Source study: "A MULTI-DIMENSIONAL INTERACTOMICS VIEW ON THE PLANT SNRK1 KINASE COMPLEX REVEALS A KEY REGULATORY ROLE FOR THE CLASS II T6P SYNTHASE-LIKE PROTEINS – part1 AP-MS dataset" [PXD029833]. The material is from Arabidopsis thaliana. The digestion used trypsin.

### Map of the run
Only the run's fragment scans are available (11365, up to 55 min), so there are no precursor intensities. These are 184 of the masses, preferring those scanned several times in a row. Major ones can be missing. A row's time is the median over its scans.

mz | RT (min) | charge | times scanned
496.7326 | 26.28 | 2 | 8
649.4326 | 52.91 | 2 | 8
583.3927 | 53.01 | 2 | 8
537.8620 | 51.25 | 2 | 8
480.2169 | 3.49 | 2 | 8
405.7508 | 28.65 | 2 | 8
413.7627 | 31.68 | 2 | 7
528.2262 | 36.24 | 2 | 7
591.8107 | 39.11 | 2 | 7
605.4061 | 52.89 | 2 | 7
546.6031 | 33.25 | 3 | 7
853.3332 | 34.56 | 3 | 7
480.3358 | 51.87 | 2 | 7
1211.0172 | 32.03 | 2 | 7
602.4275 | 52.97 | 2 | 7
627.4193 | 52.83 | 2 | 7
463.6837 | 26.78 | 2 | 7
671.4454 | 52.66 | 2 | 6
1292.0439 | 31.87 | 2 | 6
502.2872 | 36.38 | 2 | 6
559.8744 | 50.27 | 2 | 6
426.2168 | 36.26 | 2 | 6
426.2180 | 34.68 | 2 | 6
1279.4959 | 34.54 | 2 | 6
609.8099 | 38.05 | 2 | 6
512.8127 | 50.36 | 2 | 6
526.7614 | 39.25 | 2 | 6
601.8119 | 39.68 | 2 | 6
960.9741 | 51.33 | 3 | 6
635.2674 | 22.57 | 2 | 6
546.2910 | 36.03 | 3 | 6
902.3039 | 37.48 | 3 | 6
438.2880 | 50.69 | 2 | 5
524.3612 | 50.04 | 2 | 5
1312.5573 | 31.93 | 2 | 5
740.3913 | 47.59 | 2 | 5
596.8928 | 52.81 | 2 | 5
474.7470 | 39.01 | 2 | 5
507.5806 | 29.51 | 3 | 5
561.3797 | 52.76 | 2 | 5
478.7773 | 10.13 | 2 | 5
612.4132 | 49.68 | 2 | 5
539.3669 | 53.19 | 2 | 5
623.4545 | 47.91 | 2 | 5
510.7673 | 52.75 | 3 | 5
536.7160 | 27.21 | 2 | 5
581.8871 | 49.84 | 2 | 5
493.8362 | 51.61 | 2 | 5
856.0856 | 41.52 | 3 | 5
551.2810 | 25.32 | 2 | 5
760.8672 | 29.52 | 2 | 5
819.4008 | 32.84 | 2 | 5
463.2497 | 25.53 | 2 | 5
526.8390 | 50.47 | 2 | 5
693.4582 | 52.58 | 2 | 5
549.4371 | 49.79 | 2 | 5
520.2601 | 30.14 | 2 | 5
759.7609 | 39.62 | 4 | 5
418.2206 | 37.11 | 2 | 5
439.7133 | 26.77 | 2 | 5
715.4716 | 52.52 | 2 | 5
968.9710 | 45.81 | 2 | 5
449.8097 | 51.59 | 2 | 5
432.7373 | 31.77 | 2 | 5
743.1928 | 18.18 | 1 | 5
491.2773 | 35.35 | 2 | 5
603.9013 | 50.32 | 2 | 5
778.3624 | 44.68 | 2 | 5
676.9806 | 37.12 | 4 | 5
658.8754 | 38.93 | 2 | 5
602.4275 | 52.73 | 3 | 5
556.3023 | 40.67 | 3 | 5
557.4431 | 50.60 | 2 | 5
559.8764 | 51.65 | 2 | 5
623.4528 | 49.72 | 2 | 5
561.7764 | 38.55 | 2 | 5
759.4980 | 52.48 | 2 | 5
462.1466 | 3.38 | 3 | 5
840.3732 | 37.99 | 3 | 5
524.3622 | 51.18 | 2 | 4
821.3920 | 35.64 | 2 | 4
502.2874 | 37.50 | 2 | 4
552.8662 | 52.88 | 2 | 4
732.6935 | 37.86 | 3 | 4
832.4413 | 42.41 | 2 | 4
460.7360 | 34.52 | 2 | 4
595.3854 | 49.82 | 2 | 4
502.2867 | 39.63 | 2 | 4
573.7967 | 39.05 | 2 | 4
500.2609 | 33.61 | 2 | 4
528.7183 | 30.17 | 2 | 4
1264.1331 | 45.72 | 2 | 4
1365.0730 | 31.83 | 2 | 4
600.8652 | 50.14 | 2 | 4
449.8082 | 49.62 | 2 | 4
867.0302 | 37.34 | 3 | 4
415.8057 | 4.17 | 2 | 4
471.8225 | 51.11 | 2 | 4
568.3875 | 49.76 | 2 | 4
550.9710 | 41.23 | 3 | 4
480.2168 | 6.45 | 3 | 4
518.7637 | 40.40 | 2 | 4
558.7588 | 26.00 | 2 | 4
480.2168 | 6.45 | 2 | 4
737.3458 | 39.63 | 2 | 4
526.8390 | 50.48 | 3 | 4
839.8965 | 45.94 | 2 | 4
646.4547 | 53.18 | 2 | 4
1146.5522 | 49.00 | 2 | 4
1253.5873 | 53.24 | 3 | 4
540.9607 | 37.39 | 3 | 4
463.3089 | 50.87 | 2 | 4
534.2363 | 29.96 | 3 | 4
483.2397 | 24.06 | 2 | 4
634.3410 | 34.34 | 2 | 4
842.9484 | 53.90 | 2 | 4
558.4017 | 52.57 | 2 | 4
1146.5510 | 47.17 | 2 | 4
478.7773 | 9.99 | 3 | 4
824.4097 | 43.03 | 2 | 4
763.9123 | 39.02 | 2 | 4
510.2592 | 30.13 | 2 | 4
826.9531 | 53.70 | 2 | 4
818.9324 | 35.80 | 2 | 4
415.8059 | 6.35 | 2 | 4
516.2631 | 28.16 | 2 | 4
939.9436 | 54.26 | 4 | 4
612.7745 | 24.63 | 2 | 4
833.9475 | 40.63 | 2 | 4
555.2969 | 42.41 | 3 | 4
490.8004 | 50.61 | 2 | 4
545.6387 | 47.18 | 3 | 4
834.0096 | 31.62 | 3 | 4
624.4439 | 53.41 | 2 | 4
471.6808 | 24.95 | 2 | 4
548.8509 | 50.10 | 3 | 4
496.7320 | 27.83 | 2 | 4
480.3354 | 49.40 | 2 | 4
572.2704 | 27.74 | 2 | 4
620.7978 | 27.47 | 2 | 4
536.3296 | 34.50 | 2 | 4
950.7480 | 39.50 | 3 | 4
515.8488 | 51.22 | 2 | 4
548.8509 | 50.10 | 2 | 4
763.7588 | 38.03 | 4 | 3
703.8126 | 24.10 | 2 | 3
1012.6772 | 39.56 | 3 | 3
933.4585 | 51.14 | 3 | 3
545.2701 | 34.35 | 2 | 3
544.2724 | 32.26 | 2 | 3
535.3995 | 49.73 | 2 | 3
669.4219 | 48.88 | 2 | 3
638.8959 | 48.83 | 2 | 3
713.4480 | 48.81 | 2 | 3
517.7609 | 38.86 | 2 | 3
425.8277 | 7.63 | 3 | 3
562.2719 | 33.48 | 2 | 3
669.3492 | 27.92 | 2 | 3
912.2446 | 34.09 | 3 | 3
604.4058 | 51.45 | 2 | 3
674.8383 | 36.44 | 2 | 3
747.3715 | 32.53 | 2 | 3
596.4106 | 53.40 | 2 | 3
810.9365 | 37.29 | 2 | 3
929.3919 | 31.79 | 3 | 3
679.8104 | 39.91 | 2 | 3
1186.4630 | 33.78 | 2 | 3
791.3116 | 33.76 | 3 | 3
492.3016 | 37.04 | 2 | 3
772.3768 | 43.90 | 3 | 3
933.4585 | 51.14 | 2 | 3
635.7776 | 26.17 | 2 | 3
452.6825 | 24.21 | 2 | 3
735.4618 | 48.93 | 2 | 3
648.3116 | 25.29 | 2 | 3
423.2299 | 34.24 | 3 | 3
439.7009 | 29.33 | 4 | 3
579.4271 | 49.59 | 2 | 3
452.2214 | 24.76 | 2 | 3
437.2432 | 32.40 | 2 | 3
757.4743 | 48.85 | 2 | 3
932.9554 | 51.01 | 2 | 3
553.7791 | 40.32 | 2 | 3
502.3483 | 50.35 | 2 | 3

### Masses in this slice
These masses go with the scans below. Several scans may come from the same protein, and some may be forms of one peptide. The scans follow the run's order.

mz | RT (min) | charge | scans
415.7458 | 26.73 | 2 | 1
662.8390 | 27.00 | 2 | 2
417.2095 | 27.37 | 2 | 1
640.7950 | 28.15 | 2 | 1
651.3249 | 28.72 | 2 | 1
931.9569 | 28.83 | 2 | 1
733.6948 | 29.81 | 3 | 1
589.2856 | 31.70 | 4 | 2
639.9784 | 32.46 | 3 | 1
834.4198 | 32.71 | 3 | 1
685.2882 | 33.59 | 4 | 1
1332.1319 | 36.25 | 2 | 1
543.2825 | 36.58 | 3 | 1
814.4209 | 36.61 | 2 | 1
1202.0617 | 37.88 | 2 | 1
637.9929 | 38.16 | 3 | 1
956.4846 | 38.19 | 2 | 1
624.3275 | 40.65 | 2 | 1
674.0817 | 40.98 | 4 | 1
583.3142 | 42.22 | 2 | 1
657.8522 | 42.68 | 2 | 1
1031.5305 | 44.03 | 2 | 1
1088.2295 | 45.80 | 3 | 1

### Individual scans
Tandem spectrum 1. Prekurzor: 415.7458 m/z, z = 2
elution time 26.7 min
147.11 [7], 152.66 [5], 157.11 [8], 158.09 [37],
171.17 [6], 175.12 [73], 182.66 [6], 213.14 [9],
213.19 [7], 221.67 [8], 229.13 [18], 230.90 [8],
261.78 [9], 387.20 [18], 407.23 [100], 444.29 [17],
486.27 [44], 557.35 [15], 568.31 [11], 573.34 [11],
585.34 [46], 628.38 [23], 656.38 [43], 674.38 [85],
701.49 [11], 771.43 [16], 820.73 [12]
Rank 1: RTEVVAR
Confidence in the match: 0.99
Source protein: Eukaryotic translation initiation factor 3 subunit E (TIF3E1, Q9C5Z3)
Fragment assignments: y1+ at 175.12, y4+ at 444.29, y5+ at 573.34, y6+ at 674.38, b3+ at 387.20, b4+ at 486.27, b5+ at 585.34, b6+ at 656.38, y1-H2O+ at 157.11, y1-NH3+ at 158.09, y2-NH3+ at 229.13, b5-NH3+ at 568.31, a5+ at 557.35, a6+ at 628.38, parent-NH3++ at 407.23

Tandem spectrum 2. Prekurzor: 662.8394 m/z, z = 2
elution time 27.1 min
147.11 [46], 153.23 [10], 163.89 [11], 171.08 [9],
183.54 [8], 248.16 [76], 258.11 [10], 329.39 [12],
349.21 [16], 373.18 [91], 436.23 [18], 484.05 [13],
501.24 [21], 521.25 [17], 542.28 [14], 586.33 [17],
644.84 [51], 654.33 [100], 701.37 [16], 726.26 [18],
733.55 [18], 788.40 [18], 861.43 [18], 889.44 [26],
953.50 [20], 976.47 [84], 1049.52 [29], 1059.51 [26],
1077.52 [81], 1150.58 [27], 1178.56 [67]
Rank 1: RTDQLSSTSTTK
Confidence in the match: 0.99
Source protein: Chorismate synthase (CBE1, Q56YR0)
Fragment assignments: y1+ at 147.11, y2+ at 248.16, y3+ at 349.21, y4+ at 436.23, b3+ at 373.18, b4+ at 501.24, b6+ at 701.37, b8+ at 889.44, b9+ at 976.47, b10+ at 1077.52, b11+ at 1178.56, y10-H2O+ at 1049.52, y11-H2O+ at 1150.58, b10-H2O+ at 1059.51, parent-NH3++ at 654.33

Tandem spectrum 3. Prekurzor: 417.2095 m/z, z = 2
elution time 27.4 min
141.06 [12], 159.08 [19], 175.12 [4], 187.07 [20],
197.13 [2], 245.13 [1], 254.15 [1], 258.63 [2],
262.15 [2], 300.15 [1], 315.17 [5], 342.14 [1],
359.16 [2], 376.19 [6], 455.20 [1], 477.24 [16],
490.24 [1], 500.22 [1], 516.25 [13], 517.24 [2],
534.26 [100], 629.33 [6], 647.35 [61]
Rank 1: GELGTNSR
Confidence in the match: 0.99
Source protein: Chorismate synthase (CBE1, Q56YR0)
Fragment assignments: y1+ at 175.12, y2+ at 262.15, y3+ at 376.19, y4+ at 477.24, y5+ at 534.26, y6+ at 647.35, b2+ at 187.07, b3+ at 300.15, y2-NH3+ at 245.13, y3-NH3+ at 359.16, y5-H2O+ at 516.25, y5-NH3+ at 517.24, y5-H2O++ at 258.63, y6-H2O+ at 629.33, y6-H2O++ at 315.17, a2+ at 159.08

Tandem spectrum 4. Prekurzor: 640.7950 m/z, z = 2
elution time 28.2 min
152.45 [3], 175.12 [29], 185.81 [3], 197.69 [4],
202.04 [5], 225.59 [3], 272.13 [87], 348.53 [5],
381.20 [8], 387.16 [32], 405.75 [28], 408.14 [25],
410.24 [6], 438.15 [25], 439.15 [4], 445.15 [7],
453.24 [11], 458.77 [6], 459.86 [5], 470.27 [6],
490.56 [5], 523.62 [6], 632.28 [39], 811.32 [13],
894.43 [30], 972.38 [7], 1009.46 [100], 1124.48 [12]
Rank 1: RN[Deamidated]DYSSSPPTR
Confidence in the match: 0.99
Source protein: Chorismate synthase (CBE1, Q56YR0)
Fragment assignments: y1+ at 175.12, y4+ at 470.27, y8+ at 894.43, y9+ at 1009.46, y10+ at 1124.48, b2+ at 272.13, b3+ at 387.16, b7+ at 811.32, y4-NH3+ at 453.24, parent-NH3++ at 632.28

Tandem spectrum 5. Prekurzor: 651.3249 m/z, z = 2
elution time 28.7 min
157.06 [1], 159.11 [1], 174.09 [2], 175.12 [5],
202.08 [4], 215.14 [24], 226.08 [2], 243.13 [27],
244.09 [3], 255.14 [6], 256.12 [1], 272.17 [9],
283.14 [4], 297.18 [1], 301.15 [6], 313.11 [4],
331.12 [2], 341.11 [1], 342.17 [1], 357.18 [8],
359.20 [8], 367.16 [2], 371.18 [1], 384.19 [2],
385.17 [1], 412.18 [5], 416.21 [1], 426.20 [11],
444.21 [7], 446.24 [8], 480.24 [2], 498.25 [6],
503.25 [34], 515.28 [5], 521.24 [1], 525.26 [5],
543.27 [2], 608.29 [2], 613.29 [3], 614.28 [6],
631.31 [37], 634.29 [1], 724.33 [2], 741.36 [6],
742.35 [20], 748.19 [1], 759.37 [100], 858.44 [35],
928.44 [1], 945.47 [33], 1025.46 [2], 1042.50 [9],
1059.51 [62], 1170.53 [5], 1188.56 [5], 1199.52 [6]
Rank 1: LENSVQQGSSPR
Confidence in the match: 0.99
Source protein: DUF7798 domain-containing protein (At2g15860, A0A178VMJ6)
Fragment assignments: y1+ at 175.12, y2+ at 272.17, y3+ at 359.20, y4+ at 446.24, y5+ at 503.25, y6+ at 631.31, y7+ at 759.37, y8+ at 858.44, y9+ at 945.47, y10+ at 1059.51, y11+ at 1188.56, b2+ at 243.13, b3+ at 357.18, b4+ at 444.21, b5+ at 543.27, y2-NH3+ at 255.14, y3-NH3+ at 342.17, y6-NH3+ at 614.28, y7-H2O+ at 741.36, y7-NH3+ at 742.35, y7-H2O++ at 371.18, y9-NH3+ at 928.44, y11-H2O+ at 1170.53, b4-H2O+ at 426.20, b5-H2O+ at 525.26, a2+ at 215.14, a4+ at 416.21, a5+ at 515.28, internal-NS-CO at 174.09, internal-NS at 202.08, internal-EN-H2O at 226.08, internal-EN at 244.09, internal-NSV-H2O at 283.14, internal-NSV at 301.15, internal-ENS-H2O at 313.11, internal-ENS at 331.12

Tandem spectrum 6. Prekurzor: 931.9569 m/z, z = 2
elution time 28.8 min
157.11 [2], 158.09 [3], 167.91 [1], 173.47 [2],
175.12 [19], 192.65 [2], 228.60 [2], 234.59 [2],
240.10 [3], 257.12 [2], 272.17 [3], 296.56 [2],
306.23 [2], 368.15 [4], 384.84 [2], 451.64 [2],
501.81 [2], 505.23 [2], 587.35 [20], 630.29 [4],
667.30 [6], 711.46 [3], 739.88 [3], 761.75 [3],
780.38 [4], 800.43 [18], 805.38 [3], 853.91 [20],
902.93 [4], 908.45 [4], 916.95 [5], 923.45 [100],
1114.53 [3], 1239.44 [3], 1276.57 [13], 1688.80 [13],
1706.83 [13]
Rank 1: RPPSSHSSSSHEGLIER
Confidence in the match: 0.45
Alternatives: RPPSSHSSSSHEGLLER - 0.45
The sequence fits with Ile and with Leu.
Source protein: GYF domain-containing protein (At1g24300, F4I983)
Fragment assignments (best match): y1+ at 175.12, y5+ at 587.35, y15++ at 805.38, y16++ at 853.91, b9+ at 923.45, b12+ at 1276.57, b13++ at 667.30, b15++ at 780.38, b16+ at 1688.80, y1-H2O+ at 157.11, y1-NH3+ at 158.09

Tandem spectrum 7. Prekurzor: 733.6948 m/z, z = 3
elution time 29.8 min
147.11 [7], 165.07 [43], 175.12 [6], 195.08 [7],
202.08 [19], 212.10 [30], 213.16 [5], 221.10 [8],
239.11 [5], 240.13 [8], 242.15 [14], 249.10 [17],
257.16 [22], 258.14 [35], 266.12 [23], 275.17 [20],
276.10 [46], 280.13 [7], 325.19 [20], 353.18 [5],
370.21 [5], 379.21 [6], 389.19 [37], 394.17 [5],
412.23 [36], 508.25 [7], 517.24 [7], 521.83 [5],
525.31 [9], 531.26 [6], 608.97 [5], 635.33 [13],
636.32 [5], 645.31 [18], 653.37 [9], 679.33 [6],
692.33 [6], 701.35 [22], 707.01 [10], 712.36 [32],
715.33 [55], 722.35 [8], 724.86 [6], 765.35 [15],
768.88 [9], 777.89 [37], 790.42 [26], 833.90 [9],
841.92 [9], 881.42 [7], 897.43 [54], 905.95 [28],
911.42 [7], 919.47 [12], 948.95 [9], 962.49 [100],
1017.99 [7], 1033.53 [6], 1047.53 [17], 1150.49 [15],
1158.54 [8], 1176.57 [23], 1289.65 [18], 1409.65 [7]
Rank 1: M[Oxidation]QLQQHQLEQEHQLHQK
Confidence in the match: 0.99
Source protein: GYF domain-containing protein (At1g24300, F4I983)
Fragment assignments: y1+ at 147.11, y2+ at 275.17, y3+ at 412.23, y4+ at 525.31, y5+ at 653.37, y6+ at 790.42, y7+ at 919.47, y8+ at 1047.53, y9+ at 1176.57, y10+ at 1289.65, y12++ at 777.89, y13++ at 841.92, y14++ at 905.95, y15++ at 962.49, b2+ at 276.10, b3+ at 389.19, b4+ at 517.24, b11+ at 1409.65, y2-H2O+ at 257.16, y2-NH3+ at 258.14, y10-H2O++ at 636.32, y12-H2O++ at 768.88, y14-NH3++ at 897.43, b2-CH4SO+ at 212.10, b3-CH4SO+ at 325.19, b12-NH3++ at 765.35, b16-H2O++ at 1017.99, parent-CH4SO+++ at 712.36, internal-QL at 242.15, internal-QH at 266.12, internal-QLQ at 370.21, internal-HQL at 379.21, internal-HQLE at 508.25

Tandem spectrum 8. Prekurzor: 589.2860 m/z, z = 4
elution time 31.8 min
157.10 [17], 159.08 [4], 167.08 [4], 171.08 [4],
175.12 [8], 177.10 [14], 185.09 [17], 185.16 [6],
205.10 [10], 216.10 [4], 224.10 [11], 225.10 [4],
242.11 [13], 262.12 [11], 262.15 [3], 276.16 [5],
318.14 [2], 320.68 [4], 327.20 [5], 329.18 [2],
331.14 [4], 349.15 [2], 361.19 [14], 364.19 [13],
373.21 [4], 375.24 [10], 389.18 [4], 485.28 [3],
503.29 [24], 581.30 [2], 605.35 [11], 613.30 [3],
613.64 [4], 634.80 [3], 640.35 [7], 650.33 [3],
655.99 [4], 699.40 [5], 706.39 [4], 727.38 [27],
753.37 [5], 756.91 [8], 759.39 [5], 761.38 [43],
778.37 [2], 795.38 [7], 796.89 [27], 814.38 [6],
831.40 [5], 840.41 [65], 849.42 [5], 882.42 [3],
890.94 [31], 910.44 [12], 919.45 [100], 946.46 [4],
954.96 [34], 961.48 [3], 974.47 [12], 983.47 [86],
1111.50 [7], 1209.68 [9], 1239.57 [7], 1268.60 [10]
Rank 1: PSGFGAGTSAPRPQSNDSHQLSR
Confidence in the match: 0.99
Source protein: Chorismate synthase (CBE1, Q56YR0)
Fragment assignments: y1+ at 175.12, y2+ at 262.15, y3+ at 375.24, y4+ at 503.29, y5+ at 640.35, y5++ at 320.68, y6+ at 727.38, y6++ at 364.19, y11+ at 1268.60, y11++ at 634.80, y13++ at 761.38, y14++ at 796.89, y15++ at 840.41, y16++ at 890.94, y17++ at 919.45, y17+++ at 613.30, y18++ at 954.96, y19++ at 983.47, y19+++ at 655.99, b2+ at 185.09, b3+ at 242.11, b4+ at 389.18, b17++ at 814.38, y4-H2O+ at 485.28, y15-H2O++ at 831.40, y16-NH3++ at 882.42, y17-H2O++ at 910.44, y18-NH3++ at 946.46, y19-H2O++ at 974.47, b2-H2O+ at 167.08, b3-H2O+ at 224.10, a2+ at 157.10, a4+ at 361.19, internal-GT at 159.08, internal-GF-CO at 177.10, internal-GF at 205.10, internal-QS at 216.10, internal-SH at 225.10, internal-GFG at 262.12, internal-QLS at 329.18, internal-SGFG at 349.15, y17+++ isotope at 613.64

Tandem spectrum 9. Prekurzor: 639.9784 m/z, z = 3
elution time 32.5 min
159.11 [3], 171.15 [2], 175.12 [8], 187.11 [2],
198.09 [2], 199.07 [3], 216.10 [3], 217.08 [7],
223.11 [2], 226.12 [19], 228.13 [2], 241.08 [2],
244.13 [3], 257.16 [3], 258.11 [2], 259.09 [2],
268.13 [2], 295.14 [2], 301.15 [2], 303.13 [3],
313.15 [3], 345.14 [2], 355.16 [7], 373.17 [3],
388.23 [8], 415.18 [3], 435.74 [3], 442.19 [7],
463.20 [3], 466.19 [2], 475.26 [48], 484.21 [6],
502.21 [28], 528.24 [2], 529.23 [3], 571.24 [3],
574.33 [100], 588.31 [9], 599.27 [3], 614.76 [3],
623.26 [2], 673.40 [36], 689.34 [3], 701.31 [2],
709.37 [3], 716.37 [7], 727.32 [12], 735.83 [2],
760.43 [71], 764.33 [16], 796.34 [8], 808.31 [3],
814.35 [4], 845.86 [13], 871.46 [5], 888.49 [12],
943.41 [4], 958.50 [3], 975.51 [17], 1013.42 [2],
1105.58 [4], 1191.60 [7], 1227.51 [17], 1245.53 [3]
Rank 1: DKEEPQSESQSVVSNVR
Confidence in the match: 0.99
Source protein: GYF domain-containing protein (At1g24300, F4I983)
Fragment assignments: y1+ at 175.12, y3+ at 388.23, y4+ at 475.26, y5+ at 574.33, y6+ at 673.40, y7+ at 760.43, y8+ at 888.49, y9+ at 975.51, y11+ at 1191.60, b2+ at 244.13, b3+ at 373.17, b4+ at 502.21, b5+ at 599.27, b6+ at 727.32, b7+ at 814.35, b8+ at 943.41, b11+ at 1245.53, b11++ at 623.26, y2-NH3+ at 257.16, y8-NH3+ at 871.46, y8-H2O++ at 435.74, y9-NH3+ at 958.50, b2-H2O+ at 226.12, b3-H2O+ at 355.16, b4-H2O+ at 484.21, b7-H2O+ at 796.34, b8-H2O++ at 463.20, b10-NH3++ at 571.24, b11-H2O+ at 1227.51, b11-NH3++ at 614.76, internal-SV-CO at 159.11, internal-SV at 187.11, internal-QS-H2O at 198.09, internal-SE-H2O at 199.07, internal-QS at 216.10, internal-SE at 217.08, internal-EE-H2O at 241.08, internal-EE at 259.09, internal-PQS-H2O at 295.14, internal-VSN at 301.15, internal-SQS at 303.13, internal-PQS at 313.15, internal-QSE at 345.14, internal-EPQS at 442.19, internal-PQSES at 529.23

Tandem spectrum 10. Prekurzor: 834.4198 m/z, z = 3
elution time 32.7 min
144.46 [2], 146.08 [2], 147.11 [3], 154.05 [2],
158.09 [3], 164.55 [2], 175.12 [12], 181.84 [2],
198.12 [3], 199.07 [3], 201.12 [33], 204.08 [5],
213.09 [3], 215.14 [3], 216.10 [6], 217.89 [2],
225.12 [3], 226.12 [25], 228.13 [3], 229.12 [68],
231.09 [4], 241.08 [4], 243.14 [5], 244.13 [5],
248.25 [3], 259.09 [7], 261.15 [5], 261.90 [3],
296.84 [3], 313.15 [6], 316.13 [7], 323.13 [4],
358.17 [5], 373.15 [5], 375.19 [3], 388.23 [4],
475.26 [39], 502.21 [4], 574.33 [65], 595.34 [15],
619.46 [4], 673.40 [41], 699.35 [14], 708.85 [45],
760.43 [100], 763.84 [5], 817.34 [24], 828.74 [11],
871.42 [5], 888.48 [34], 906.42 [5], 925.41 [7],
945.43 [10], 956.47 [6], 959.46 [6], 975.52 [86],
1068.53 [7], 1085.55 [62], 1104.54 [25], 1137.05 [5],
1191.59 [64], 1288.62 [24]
Relative to scan 9, this peptide measures about 583.32 Da heavier. Recurring here: scan 9's y3+, y4+, y5+, y6+, y7+, y8+, y9+ and y11+. Shifted by that mass: scan 9's b4+ to 1085.55 (b9+ here).
Rank 1: VEINKDKEEPQSESQSVVSNVR
Confidence in the match: 0.99
Source protein: GYF domain-containing protein (At1g24300, F4I983)
Fragment assignments: y1+ at 175.12, y3+ at 388.23, y4+ at 475.26, y5+ at 574.33, y6+ at 673.40, y7+ at 760.43, y8+ at 888.48, y9+ at 975.52, y10+ at 1104.54, y11+ at 1191.59, y13++ at 708.85, y17++ at 959.46, y20++ at 1137.05, b2+ at 229.12, b9+ at 1085.55, b12++ at 699.35, b15++ at 871.42, y1-NH3+ at 158.09, b9-NH3+ at 1068.53, b16-NH3++ at 906.42, a2+ at 201.12, parent-NH3+++ at 828.74, internal-PQ-CO at 198.12, internal-QS at 216.10, internal-PQ at 226.12, internal-IN at 228.13, internal-EE-CO at 231.09, internal-EE-H2O at 241.08, internal-NK at 243.14, internal-KD at 244.13, internal-EE at 259.09, internal-PQS at 313.15, internal-NKD at 358.17, internal-DKEE at 502.21

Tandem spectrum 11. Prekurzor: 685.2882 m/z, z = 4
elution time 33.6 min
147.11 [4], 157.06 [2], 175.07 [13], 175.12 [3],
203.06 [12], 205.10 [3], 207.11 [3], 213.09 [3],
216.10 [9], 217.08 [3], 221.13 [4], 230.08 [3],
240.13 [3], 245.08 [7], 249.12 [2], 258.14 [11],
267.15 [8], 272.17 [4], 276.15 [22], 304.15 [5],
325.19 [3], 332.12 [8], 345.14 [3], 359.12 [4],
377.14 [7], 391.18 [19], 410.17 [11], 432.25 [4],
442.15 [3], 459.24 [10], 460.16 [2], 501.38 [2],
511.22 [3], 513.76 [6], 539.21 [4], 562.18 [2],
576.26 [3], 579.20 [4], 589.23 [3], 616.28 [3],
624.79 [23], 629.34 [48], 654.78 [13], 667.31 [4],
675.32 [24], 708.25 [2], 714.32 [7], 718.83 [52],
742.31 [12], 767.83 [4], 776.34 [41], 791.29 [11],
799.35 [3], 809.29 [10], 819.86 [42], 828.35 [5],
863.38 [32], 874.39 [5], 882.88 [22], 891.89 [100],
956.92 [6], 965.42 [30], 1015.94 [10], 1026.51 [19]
Rank 1: DSFNDETFGSSDSTSEDRAEEERK
Confidence in the match: 0.99
Source protein: Chorismate synthase (CBE1, Q56YR0)
Fragment assignments: y1+ at 147.11, y3+ at 432.25, y7++ at 459.24, y10++ at 624.79, y11++ at 675.32, y12++ at 718.83, y13++ at 776.34, y14++ at 819.86, y15++ at 863.38, y16++ at 891.89, y17++ at 965.42, y18++ at 1015.94, b2+ at 203.06, b5+ at 579.20, b6+ at 708.25, b7+ at 809.29, y10-NH3++ at 616.28, y13-NH3++ at 767.83, y16-H2O++ at 882.88, b3-H2O+ at 332.12, b7-H2O+ at 791.29, a2+ at 175.07, internal-FG at 205.10, internal-SE at 217.08, internal-TF-CO at 221.13, internal-ND at 230.08, internal-DE at 245.08, internal-TF at 249.12, internal-NDE at 359.12, internal-FND at 377.14, internal-NDET at 460.16

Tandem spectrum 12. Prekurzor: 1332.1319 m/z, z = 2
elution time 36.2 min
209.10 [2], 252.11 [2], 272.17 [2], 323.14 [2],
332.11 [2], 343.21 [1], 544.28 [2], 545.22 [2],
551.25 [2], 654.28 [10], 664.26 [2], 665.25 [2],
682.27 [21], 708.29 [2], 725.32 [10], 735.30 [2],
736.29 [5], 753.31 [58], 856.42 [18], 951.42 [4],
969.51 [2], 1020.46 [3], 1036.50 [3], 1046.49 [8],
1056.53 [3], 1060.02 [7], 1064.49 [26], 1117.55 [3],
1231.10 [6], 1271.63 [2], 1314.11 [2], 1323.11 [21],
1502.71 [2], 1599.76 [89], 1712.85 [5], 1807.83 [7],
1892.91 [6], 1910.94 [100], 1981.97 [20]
Rank 1: SDEVNHAPTIPGSSNTSLPSQSNAPR
Confidence in the match: 0.99
Source protein: Chorismate synthase (CBE1, Q56YR0)
Fragment assignments: y2+ at 272.17, y3+ at 343.21, y5+ at 544.28, y8+ at 856.42, y9+ at 969.51, y10+ at 1056.53, y12+ at 1271.63, y15+ at 1502.71, y16+ at 1599.76, y17+ at 1712.85, y19+ at 1910.94, y20+ at 1981.97, y21++ at 1060.02, y24++ at 1231.10, b3+ at 332.11, b5+ at 545.22, b6+ at 682.27, b7+ at 753.31, b9+ at 951.42, b10+ at 1064.49, b18+ at 1807.83, b6-H2O+ at 664.26, b6-NH3+ at 665.25, b7-H2O+ at 735.30, b7-NH3+ at 736.29, b10-H2O+ at 1046.49, a6+ at 654.28, a7+ at 725.32, a10+ at 1036.50, parent-H2O++ at 1323.11, internal-HA at 209.10, internal-NH at 252.11, internal-NHA at 323.14

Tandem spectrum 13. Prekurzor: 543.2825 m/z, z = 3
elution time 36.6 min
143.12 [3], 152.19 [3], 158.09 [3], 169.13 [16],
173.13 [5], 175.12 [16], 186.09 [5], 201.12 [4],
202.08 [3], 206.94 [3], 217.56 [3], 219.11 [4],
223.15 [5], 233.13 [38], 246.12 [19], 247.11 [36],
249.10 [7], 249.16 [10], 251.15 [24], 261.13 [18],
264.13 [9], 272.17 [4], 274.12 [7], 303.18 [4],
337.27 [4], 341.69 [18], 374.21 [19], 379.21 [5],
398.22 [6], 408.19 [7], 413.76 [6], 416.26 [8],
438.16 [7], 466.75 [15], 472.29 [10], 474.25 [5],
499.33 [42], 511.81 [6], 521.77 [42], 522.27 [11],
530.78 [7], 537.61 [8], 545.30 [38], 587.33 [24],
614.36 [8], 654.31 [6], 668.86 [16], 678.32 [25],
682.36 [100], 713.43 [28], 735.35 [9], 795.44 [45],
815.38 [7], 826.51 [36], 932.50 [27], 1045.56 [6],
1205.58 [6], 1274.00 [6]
Rank 1: QYYLQHIHELQR
Confidence in the match: 0.99
Source protein: 26S proteasome regulatory subunit 8 homolog A (RPT6A, Q9C5U3)
Fragment assignments: y1+ at 175.12, y2+ at 303.18, y3+ at 416.26, y4+ at 545.30, y5+ at 682.36, y5++ at 341.69, y6+ at 795.44, y6++ at 398.22, y7+ at 932.50, y7++ at 466.75, y8++ at 530.78, y9++ at 587.33, y10++ at 668.86, y1-NH3+ at 158.09, y8-H2O++ at 521.77, y8-NH3++ at 522.27, b2-H2O+ at 274.12, b3-NH3+ at 438.16, b5-H2O+ at 678.32, b6-H2O+ at 815.38, b6-H2O++ at 408.19, a2+ at 264.13, internal-HI-CO at 223.15, internal-HI at 251.15, internal-LQH at 379.21

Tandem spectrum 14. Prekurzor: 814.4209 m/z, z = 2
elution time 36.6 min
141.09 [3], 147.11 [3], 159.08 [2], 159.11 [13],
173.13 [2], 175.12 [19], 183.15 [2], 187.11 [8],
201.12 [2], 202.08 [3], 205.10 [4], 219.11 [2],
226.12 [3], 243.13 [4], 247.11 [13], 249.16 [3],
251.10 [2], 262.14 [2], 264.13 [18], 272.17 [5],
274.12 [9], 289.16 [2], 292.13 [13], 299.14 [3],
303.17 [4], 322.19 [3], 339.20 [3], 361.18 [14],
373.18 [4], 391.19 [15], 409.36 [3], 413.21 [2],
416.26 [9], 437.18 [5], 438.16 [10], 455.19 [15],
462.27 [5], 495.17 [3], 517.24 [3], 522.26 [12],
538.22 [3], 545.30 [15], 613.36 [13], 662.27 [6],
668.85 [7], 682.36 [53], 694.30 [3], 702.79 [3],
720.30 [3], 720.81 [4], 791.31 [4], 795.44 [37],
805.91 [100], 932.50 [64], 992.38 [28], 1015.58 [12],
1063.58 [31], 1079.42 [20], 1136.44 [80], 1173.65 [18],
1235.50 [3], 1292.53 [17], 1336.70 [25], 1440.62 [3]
Same neutral mass as scan 13, in a different charge state and at about the same time. Shared peaks include scan 13's y1+, y2+, y3+, y4+, y5+, y6+, y7+ and y10++.
Rank 1: QYYLQHIHELQR
Confidence in the match: 0.99
Source protein: 26S proteasome regulatory subunit 8 homolog A (RPT6A, Q9C5U3)
Fragment assignments: y1+ at 175.12, y2+ at 303.17, y3+ at 416.26, y4+ at 545.30, y5+ at 682.36, y6+ at 795.44, y7+ at 932.50, y9+ at 1173.65, y10+ at 1336.70, y10++ at 668.85, b2+ at 292.13, b3+ at 455.19, b2-H2O+ at 274.12, b3-H2O+ at 437.18, b3-NH3+ at 438.16, a2+ at 264.13, parent-NH3++ at 805.91, internal-EL at 243.13

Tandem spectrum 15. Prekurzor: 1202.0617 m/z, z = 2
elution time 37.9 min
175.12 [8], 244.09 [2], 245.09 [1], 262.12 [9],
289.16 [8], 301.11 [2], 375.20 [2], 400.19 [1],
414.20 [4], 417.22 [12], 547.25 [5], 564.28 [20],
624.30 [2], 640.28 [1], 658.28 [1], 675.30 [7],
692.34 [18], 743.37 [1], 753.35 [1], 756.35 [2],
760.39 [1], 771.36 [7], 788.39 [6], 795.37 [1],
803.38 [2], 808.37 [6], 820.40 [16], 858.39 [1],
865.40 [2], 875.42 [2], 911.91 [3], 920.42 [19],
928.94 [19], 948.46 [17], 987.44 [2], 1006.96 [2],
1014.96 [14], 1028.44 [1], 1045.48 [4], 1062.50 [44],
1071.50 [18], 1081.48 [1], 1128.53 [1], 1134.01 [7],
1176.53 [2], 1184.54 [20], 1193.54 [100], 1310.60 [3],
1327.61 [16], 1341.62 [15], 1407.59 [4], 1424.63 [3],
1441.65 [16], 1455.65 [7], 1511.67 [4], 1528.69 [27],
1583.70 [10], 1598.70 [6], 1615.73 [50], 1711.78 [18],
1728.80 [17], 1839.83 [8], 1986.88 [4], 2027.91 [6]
Rank 1: FNLGDQLSSNQHNQQQFQNR
Confidence in the match: 0.99
Source protein: GYF domain-containing protein (At1g24300, F4I983)
Fragment assignments: y1+ at 175.12, y2+ at 289.16, y3+ at 417.22, y4+ at 564.28, y5+ at 692.34, y6+ at 820.40, y7+ at 948.46, y8+ at 1062.50, y10+ at 1327.61, y11+ at 1441.65, y12+ at 1528.69, y13+ at 1615.73, y13++ at 808.37, y14+ at 1728.80, y15++ at 928.94, y17++ at 1014.96, y18++ at 1071.50, y19++ at 1128.53, b2+ at 262.12, b3+ at 375.20, b5+ at 547.25, b6+ at 675.30, b7+ at 788.39, b8+ at 875.42, b12+ at 1341.62, b13+ at 1455.65, b14+ at 1583.70, b15+ at 1711.78, b16+ at 1839.83, b16++ at 920.42, b17+ at 1986.88, y3-NH3+ at 400.19, y6-NH3+ at 803.38, y8-NH3+ at 1045.48, y10-NH3+ at 1310.60, y11-NH3+ at 1424.63, y12-NH3+ at 1511.67, y13-NH3+ at 1598.70, b2-NH3+ at 245.09, b6-NH3+ at 658.28, b7-NH3+ at 771.36, b8-NH3+ at 858.39, b16-NH3++ at 911.91, a7+ at 760.39, parent-NH3++ at 1193.54, internal-DQ at 244.09, internal-GDQ at 301.11, internal-LGDQ at 414.20

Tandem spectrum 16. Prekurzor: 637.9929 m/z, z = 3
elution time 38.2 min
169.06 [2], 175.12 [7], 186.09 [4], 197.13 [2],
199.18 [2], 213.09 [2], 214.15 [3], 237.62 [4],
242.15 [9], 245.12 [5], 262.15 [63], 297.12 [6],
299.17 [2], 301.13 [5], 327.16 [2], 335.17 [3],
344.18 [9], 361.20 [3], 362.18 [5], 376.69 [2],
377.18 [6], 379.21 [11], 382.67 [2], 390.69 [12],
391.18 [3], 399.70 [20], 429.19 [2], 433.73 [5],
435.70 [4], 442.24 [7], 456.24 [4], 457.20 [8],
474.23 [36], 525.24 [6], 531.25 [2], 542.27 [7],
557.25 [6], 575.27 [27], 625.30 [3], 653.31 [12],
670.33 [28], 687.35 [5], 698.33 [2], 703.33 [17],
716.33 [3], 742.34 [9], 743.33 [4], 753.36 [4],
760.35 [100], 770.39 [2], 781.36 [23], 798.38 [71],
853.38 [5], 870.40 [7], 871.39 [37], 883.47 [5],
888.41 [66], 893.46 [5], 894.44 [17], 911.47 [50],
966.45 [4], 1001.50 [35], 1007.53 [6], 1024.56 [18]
Rank 1: QLHYQQILQGQTPDSR
Confidence in the match: 0.99
Source protein: GYF domain-containing protein (At1g24300, F4I983)
Fragment assignments: y1+ at 175.12, y2+ at 262.15, y3+ at 377.18, y4+ at 474.23, y4++ at 237.62, y5+ at 575.27, y6+ at 703.33, y7+ at 760.35, y8+ at 888.41, y9+ at 1001.50, b2+ at 242.15, b3+ at 379.21, b4+ at 542.27, b5+ at 670.33, b6+ at 798.38, b6++ at 399.70, b7+ at 911.47, b7++ at 456.24, b8+ at 1024.56, y2-NH3+ at 245.12, y4-NH3+ at 457.20, y7-H2O+ at 742.34, y7-NH3+ at 743.33, y8-H2O+ at 870.40, y8-NH3+ at 871.39, y8-H2O++ at 435.70, b3-H2O+ at 361.20, b3-NH3+ at 362.18, b4-NH3+ at 525.24, b5-NH3+ at 653.31, b5-NH3++ at 327.16, b6-NH3+ at 781.36, b6-H2O++ at 390.69, b6-NH3++ at 391.18, b7-H2O+ at 893.46, b7-NH3+ at 894.44, b8-NH3+ at 1007.53, a2+ at 214.15, a6+ at 770.39, a7+ at 883.47, internal-QG at 186.09, internal-PD at 213.09, internal-LQG at 299.17, internal-HY at 301.13

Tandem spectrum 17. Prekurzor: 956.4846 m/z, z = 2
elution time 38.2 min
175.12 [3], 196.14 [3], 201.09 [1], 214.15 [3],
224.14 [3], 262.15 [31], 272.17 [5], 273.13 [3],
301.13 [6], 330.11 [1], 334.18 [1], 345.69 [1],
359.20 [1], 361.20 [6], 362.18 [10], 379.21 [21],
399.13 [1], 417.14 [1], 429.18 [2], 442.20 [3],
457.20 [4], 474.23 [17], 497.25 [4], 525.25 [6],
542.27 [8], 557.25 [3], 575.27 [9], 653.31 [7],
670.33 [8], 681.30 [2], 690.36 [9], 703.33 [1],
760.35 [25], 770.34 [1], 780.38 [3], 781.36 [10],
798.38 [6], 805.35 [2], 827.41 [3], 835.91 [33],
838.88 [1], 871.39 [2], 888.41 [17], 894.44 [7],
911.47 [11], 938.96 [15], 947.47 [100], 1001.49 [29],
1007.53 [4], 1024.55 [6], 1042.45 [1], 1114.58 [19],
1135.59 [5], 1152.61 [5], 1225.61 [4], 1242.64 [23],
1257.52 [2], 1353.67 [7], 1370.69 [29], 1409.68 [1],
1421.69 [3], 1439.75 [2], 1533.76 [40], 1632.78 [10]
The same neutral mass as scan 16, in a different charge state and at about the same time. Recurring here: that scan's y1+, y2+, y4+, y5+, y6+, y7+, y8+ and y9+.
Rank 1: QLHYQQILQGQTPDSR
Confidence in the match: 0.99
Source protein: GYF domain-containing protein (At1g24300, F4I983)
Fragment assignments: y1+ at 175.12, y2+ at 262.15, y4+ at 474.23, y5+ at 575.27, y6+ at 703.33, y7+ at 760.35, y8+ at 888.41, y9+ at 1001.49, y10+ at 1114.58, y11+ at 1242.64, y12+ at 1370.69, y13+ at 1533.76, y14++ at 835.91, b3+ at 379.21, b4+ at 542.27, b5+ at 670.33, b6+ at 798.38, b7+ at 911.47, b8+ at 1024.55, b9+ at 1152.61, y4-NH3+ at 457.20, y8-NH3+ at 871.39, y11-NH3+ at 1225.61, y12-NH3+ at 1353.67, b2-H2O+ at 224.14, b3-H2O+ at 361.20, b3-NH3+ at 362.18, b4-NH3+ at 525.25, b6-H2O+ at 780.38, b6-NH3+ at 781.36, b7-NH3+ at 894.44, b8-NH3+ at 1007.53, b9-NH3+ at 1135.59, a2+ at 214.15, parent-H2O++ at 947.47, internal-HY-CO at 273.13, internal-HY at 301.13

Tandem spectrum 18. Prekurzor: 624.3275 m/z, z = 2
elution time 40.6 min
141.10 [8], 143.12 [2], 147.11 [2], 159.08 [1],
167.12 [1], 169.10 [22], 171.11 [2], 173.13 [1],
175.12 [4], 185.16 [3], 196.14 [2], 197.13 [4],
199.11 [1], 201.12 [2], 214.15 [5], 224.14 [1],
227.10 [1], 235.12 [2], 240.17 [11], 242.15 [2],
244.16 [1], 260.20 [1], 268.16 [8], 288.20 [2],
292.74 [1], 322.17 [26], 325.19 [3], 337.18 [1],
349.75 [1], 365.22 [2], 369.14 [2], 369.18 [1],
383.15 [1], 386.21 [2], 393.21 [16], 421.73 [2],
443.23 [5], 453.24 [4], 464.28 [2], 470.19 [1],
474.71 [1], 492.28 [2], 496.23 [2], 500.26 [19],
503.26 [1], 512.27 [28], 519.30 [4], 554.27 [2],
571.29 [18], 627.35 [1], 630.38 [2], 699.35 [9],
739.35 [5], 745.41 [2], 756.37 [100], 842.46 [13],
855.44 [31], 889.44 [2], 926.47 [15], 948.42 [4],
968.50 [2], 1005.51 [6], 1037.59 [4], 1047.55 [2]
Rank 1: [Gln->pyro-Glu]-QIPAVGQAGGPNR
Confidence in the match: 0.99
Source protein: Chorismate synthase (CBE1, Q56YR0)
Fragment assignments: y1+ at 175.12, y3+ at 386.21, y4+ at 443.23, y5+ at 500.26, y6+ at 571.29, y7+ at 699.35, y8+ at 756.37, y9+ at 855.44, y10+ at 926.47, y11++ at 512.27, b3+ at 322.17, b4+ at 393.21, b5+ at 492.28, y3-NH3+ at 369.18, y8-NH3+ at 739.35, a2+ at 197.13, a4+ at 365.22, a5+ at 464.28, internal-PA-CO at 141.10, internal-AV-CO at 143.12, internal-PA at 169.10, internal-AV at 171.11, internal-PAV at 268.16, internal-PAVG at 325.19, internal-PAVGQ at 453.24

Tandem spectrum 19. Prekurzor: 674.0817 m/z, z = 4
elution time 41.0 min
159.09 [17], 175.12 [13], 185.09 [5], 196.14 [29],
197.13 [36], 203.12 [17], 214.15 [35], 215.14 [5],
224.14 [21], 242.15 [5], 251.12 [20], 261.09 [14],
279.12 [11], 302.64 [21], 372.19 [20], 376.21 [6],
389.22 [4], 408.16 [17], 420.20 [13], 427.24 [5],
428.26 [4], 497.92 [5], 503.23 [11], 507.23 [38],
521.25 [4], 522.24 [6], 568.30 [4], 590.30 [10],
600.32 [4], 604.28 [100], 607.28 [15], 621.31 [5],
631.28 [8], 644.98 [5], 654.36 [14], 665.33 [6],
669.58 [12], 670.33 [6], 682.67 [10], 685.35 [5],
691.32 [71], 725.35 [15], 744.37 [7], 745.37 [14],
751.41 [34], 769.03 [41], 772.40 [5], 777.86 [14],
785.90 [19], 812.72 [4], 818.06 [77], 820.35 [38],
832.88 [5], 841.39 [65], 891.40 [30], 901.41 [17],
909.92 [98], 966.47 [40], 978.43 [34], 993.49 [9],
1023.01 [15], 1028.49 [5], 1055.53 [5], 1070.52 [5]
Rank 1: QLFMELLHQRPGHQSAESPSMNR
Confidence in the match: 0.99
Source protein: GYF domain-containing protein (At1g24300, F4I983)
Fragment assignments: y1+ at 175.12, y3+ at 420.20, y4+ at 507.23, y5+ at 604.28, y5++ at 302.64, y6+ at 691.32, y7+ at 820.35, y8+ at 891.40, y9+ at 978.43, y15++ at 841.39, y16++ at 909.92, y17++ at 966.47, y18++ at 1023.01, y19+++ at 725.35, y20+++ at 769.03, y21+++ at 818.06, b2+ at 242.15, b3+ at 389.22, y15-NH3++ at 832.88, y16-NH3++ at 901.41, b2-H2O+ at 224.14, b3-NH3+ at 372.19, b4-NH3+ at 503.23, b5-H2O+ at 631.28, b6-H2O+ at 744.37, b13-NH3++ at 785.90, b17-NH3++ at 993.49, a2+ at 214.15, parent-H2O++++ at 669.58, internal-SP at 185.09, internal-FM-CO at 251.12, internal-ME at 261.09, internal-FM at 279.12, internal-FME at 408.16

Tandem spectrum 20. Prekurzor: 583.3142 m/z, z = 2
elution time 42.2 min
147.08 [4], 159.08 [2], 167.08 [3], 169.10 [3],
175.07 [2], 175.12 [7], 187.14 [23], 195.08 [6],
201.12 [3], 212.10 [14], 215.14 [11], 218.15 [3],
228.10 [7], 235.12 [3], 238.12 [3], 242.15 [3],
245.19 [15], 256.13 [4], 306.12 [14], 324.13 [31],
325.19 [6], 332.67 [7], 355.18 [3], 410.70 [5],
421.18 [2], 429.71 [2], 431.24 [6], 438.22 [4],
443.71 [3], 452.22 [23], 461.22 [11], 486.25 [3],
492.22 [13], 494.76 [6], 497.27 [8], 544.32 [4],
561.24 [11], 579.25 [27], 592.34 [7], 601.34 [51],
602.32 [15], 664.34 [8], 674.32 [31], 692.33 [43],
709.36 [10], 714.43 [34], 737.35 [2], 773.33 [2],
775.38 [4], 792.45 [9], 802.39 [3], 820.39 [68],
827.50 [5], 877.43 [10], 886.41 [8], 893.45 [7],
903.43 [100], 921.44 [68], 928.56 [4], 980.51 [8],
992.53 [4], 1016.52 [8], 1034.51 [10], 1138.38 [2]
Rank 1: GEHPASLQTLL
Confidence in the match: 0.99
Source protein: Chorismate synthase (CBE1, Q56YR0)
Fragment assignments: y2+ at 245.19, b3+ at 324.13, b4+ at 421.18, b5+ at 492.22, b6+ at 579.25, b7+ at 692.33, b8+ at 820.39, b8++ at 410.70, b9+ at 921.44, b9++ at 461.22, b10+ at 1034.51, b3-H2O+ at 306.12, b6-H2O+ at 561.24, b7-H2O+ at 674.32, b8-H2O+ at 802.39, b9-H2O+ at 903.43, b9-H2O++ at 452.22, b10-H2O+ at 1016.52, a2+ at 159.08, a7+ at 664.34, a9+ at 893.45, internal-PA at 169.10, internal-TL-CO at 187.14, internal-SL at 201.12, internal-TL at 215.14, internal-HP at 235.12, internal-PAS-H2O at 238.12, internal-LQ at 242.15, internal-PAS at 256.13, internal-PASLQ at 497.27

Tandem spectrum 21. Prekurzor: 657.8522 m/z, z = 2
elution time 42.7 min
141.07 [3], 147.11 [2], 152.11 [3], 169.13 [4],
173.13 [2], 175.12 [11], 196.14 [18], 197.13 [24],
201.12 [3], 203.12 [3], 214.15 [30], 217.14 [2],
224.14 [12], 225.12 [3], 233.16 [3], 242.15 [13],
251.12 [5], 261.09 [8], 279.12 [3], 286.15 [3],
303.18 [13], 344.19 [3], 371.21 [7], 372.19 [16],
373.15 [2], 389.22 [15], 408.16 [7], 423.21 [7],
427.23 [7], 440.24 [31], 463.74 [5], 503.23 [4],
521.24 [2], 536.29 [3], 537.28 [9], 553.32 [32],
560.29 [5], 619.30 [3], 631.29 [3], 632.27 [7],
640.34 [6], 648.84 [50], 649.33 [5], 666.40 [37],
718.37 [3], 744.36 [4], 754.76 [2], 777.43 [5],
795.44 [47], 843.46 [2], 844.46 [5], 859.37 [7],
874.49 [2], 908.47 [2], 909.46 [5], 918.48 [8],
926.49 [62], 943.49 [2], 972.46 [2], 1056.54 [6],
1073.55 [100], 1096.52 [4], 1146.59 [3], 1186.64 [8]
Relative to scan 19, this peptide measures about 1378.61 Da lighter. Shared peaks include scan 19's b2+, b3+ and y1+.
Rank 1: QLFMELLHQR
Confidence in the match: 0.99
Source protein: GYF domain-containing protein (At1g24300, F4I983)
Fragment assignments: y1+ at 175.12, y2+ at 303.18, y3+ at 440.24, y4+ at 553.32, y5+ at 666.40, y6+ at 795.44, y7+ at 926.49, y7++ at 463.74, y8+ at 1073.55, y8++ at 537.28, y9+ at 1186.64, b2+ at 242.15, b3+ at 389.22, y2-NH3+ at 286.15, y3-NH3+ at 423.21, y4-NH3+ at 536.29, y6-H2O+ at 777.43, y7-H2O+ at 908.47, y7-NH3+ at 909.46, b2-H2O+ at 224.14, b2-NH3+ at 225.12, b3-H2O+ at 371.21, b3-NH3+ at 372.19, b4-NH3+ at 503.23, b5-H2O+ at 631.29, b5-NH3+ at 632.27, a2+ at 214.15, parent-H2O++ at 648.84, parent-NH3++ at 649.33, internal-FM-CO at 251.12, internal-ME at 261.09, internal-FM at 279.12, internal-FME at 408.16, internal-LFME at 521.24

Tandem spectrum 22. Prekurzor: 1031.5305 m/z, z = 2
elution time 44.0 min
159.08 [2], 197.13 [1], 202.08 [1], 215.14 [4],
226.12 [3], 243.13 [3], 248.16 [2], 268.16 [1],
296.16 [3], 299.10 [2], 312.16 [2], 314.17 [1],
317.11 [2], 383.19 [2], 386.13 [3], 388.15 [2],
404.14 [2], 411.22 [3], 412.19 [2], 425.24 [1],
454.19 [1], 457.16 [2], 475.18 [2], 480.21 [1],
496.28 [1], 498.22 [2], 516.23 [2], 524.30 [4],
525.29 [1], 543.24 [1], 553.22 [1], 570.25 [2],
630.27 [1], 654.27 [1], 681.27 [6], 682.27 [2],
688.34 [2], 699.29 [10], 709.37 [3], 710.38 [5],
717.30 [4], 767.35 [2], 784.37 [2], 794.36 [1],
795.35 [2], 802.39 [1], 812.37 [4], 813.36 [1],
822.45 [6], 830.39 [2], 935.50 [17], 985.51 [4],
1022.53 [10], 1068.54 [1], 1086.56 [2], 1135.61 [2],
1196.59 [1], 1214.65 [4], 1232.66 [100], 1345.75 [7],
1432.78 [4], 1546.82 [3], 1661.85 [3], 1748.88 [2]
Rank 1: ELASDNSIPLSPQWLYTK
Confidence in the match: 0.99
Source protein: GYF domain-containing protein (At1g24300, F4I983)
Fragment assignments: y2+ at 248.16, y3+ at 411.22, y4+ at 524.30, y5+ at 710.38, y7+ at 935.50, y8+ at 1022.53, y9+ at 1135.61, y10+ at 1232.66, y11+ at 1345.75, y12+ at 1432.78, y13+ at 1546.82, y14+ at 1661.85, y15+ at 1748.88, b2+ at 243.13, b3+ at 314.17, b5+ at 516.23, b6+ at 630.27, b7+ at 717.30, b8+ at 830.39, y10-H2O+ at 1214.65, b3-H2O+ at 296.16, b4-H2O+ at 383.19, b5-H2O+ at 498.22, b7-H2O+ at 699.29, b8-H2O+ at 812.37, b8-NH3+ at 813.36, a2+ at 215.14, a8+ at 802.39, internal-NS at 202.08, internal-PQ at 226.12, internal-SDN-H2O at 299.10, internal-SDN at 317.11, internal-ASDN at 388.15, internal-SDNS at 404.14, internal-PQWLY at 688.34, internal-PLSPQW at 709.37

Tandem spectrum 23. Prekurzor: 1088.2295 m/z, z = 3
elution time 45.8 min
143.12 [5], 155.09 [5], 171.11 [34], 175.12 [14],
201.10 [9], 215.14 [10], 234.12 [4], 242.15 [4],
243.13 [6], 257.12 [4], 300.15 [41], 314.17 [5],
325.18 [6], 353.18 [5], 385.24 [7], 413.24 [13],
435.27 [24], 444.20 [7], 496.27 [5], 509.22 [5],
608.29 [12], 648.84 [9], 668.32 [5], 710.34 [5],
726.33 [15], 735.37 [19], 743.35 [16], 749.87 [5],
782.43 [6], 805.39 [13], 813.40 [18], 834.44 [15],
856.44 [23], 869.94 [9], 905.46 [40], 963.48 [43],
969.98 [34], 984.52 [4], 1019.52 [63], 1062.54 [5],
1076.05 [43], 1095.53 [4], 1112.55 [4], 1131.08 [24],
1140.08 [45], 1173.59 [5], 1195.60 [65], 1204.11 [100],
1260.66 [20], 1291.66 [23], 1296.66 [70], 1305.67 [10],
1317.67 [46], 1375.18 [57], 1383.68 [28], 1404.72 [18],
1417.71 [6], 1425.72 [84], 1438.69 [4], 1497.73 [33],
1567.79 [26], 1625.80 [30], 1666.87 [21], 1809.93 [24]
Rank 1: VAELTDNIQQIVEALQNSPHVEVQGDFIR
Confidence in the match: 0.99
Source protein: La-related protein 1C (LARP1C, Q94K80)
Fragment assignments: y1+ at 175.12, y3+ at 435.27, y6+ at 735.37, y7+ at 834.44, y8+ at 963.48, y9+ at 1062.54, y11+ at 1296.66, y11++ at 648.84, y12+ at 1383.68, y13+ at 1497.73, y14+ at 1625.80, y14++ at 813.40, y15++ at 869.94, y16+ at 1809.93, y16++ at 905.46, y17++ at 969.98, y18++ at 1019.52, y19++ at 1076.05, y20++ at 1140.08, y21++ at 1204.11, y22++ at 1260.66, y23++ at 1317.67, y24++ at 1375.18, y25++ at 1425.72, b2+ at 171.11, b3+ at 300.15, b4+ at 413.24, b7+ at 743.35, b8+ at 856.44, b10+ at 1112.55, y20-H2O++ at 1131.08, y21-NH3++ at 1195.60, b5-H2O+ at 496.27, b7-NH3+ at 726.33, b10-NH3+ at 1095.53, a2+ at 143.12, a4+ at 385.24, internal-LT at 215.14, internal-IQ at 242.15, internal-EL at 243.13, internal-QQ at 257.12, internal-AEL at 314.17, internal-LTDN at 444.20

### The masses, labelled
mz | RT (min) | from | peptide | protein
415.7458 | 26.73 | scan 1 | RTEVVAR | TIF3E1
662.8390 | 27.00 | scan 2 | RTDQLSSTSTTK | CBE1
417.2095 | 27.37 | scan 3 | GELGTNSR | CBE1
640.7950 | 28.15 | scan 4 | RN[Deamidated]DYSSSPPTR | CBE1
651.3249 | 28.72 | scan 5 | LENSVQQGSSPR | DUF7798 domain-containing protein (A0A178VMJ6)
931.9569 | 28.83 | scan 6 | RPPSSHSSSSHEGLIER (I or L uncertain) | GYF domain-containing protein (F4I983)
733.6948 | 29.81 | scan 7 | M[Oxidation]QLQQHQLEQEHQLHQK | GYF domain-containing protein (F4I983)
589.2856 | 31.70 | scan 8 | PSGFGAGTSAPRPQSNDSHQLSR | CBE1
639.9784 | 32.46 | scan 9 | DKEEPQSESQSVVSNVR | GYF domain-containing protein (F4I983)
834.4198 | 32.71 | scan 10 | VEINKDKEEPQSESQSVVSNVR | GYF domain-containing protein (F4I983)
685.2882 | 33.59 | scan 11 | DSFNDETFGSSDSTSEDRAEEERK | CBE1
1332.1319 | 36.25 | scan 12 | SDEVNHAPTIPGSSNTSLPSQSNAPR | CBE1
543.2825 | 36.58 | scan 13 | QYYLQHIHELQR | RPT6A
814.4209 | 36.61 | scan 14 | QYYLQHIHELQR | RPT6A
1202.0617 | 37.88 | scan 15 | FNLGDQLSSNQHNQQQFQNR | GYF domain-containing protein (F4I983)
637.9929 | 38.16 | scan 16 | QLHYQQILQGQTPDSR | GYF domain-containing protein (F4I983)
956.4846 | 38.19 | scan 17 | QLHYQQILQGQTPDSR | GYF domain-containing protein (F4I983)
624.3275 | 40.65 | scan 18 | [Gln->pyro-Glu]-QIPAVGQAGGPNR | CBE1
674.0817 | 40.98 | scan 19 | QLFMELLHQRPGHQSAESPSMNR | GYF domain-containing protein (F4I983)
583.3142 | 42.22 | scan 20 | GEHPASLQTLL | CBE1
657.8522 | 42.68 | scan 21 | QLFMELLHQR | GYF domain-containing protein (F4I983)
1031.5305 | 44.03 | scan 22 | ELASDNSIPLSPQWLYTK | GYF domain-containing protein (F4I983)
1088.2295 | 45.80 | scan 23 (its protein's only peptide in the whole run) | VAELTDNIQQIVEALQNSPHVEVQGDFIR | LARP1C (rests on one peptide)

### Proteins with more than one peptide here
- Scans 2, 3, 4, 8, 11, 12, 18 and 20: 8 peptides of Chorismate synthase (CBE1, Q56YR0). These scans cover residues 83-101, 159-181, 204-227, 277-302, 541-552, 943-953 and 964-976 of its 991 residues.
- Scans 6, 7, 9, 10, 15, 16, 17, 19, 21 and 22: 9 peptides of GYF domain-containing protein (At1g24300, F4I983). These scans cover residues 23-40, 172-193, 747-766, 819-835, 847-862, 1176-1198 and 1377-1393 of its 1495 residues.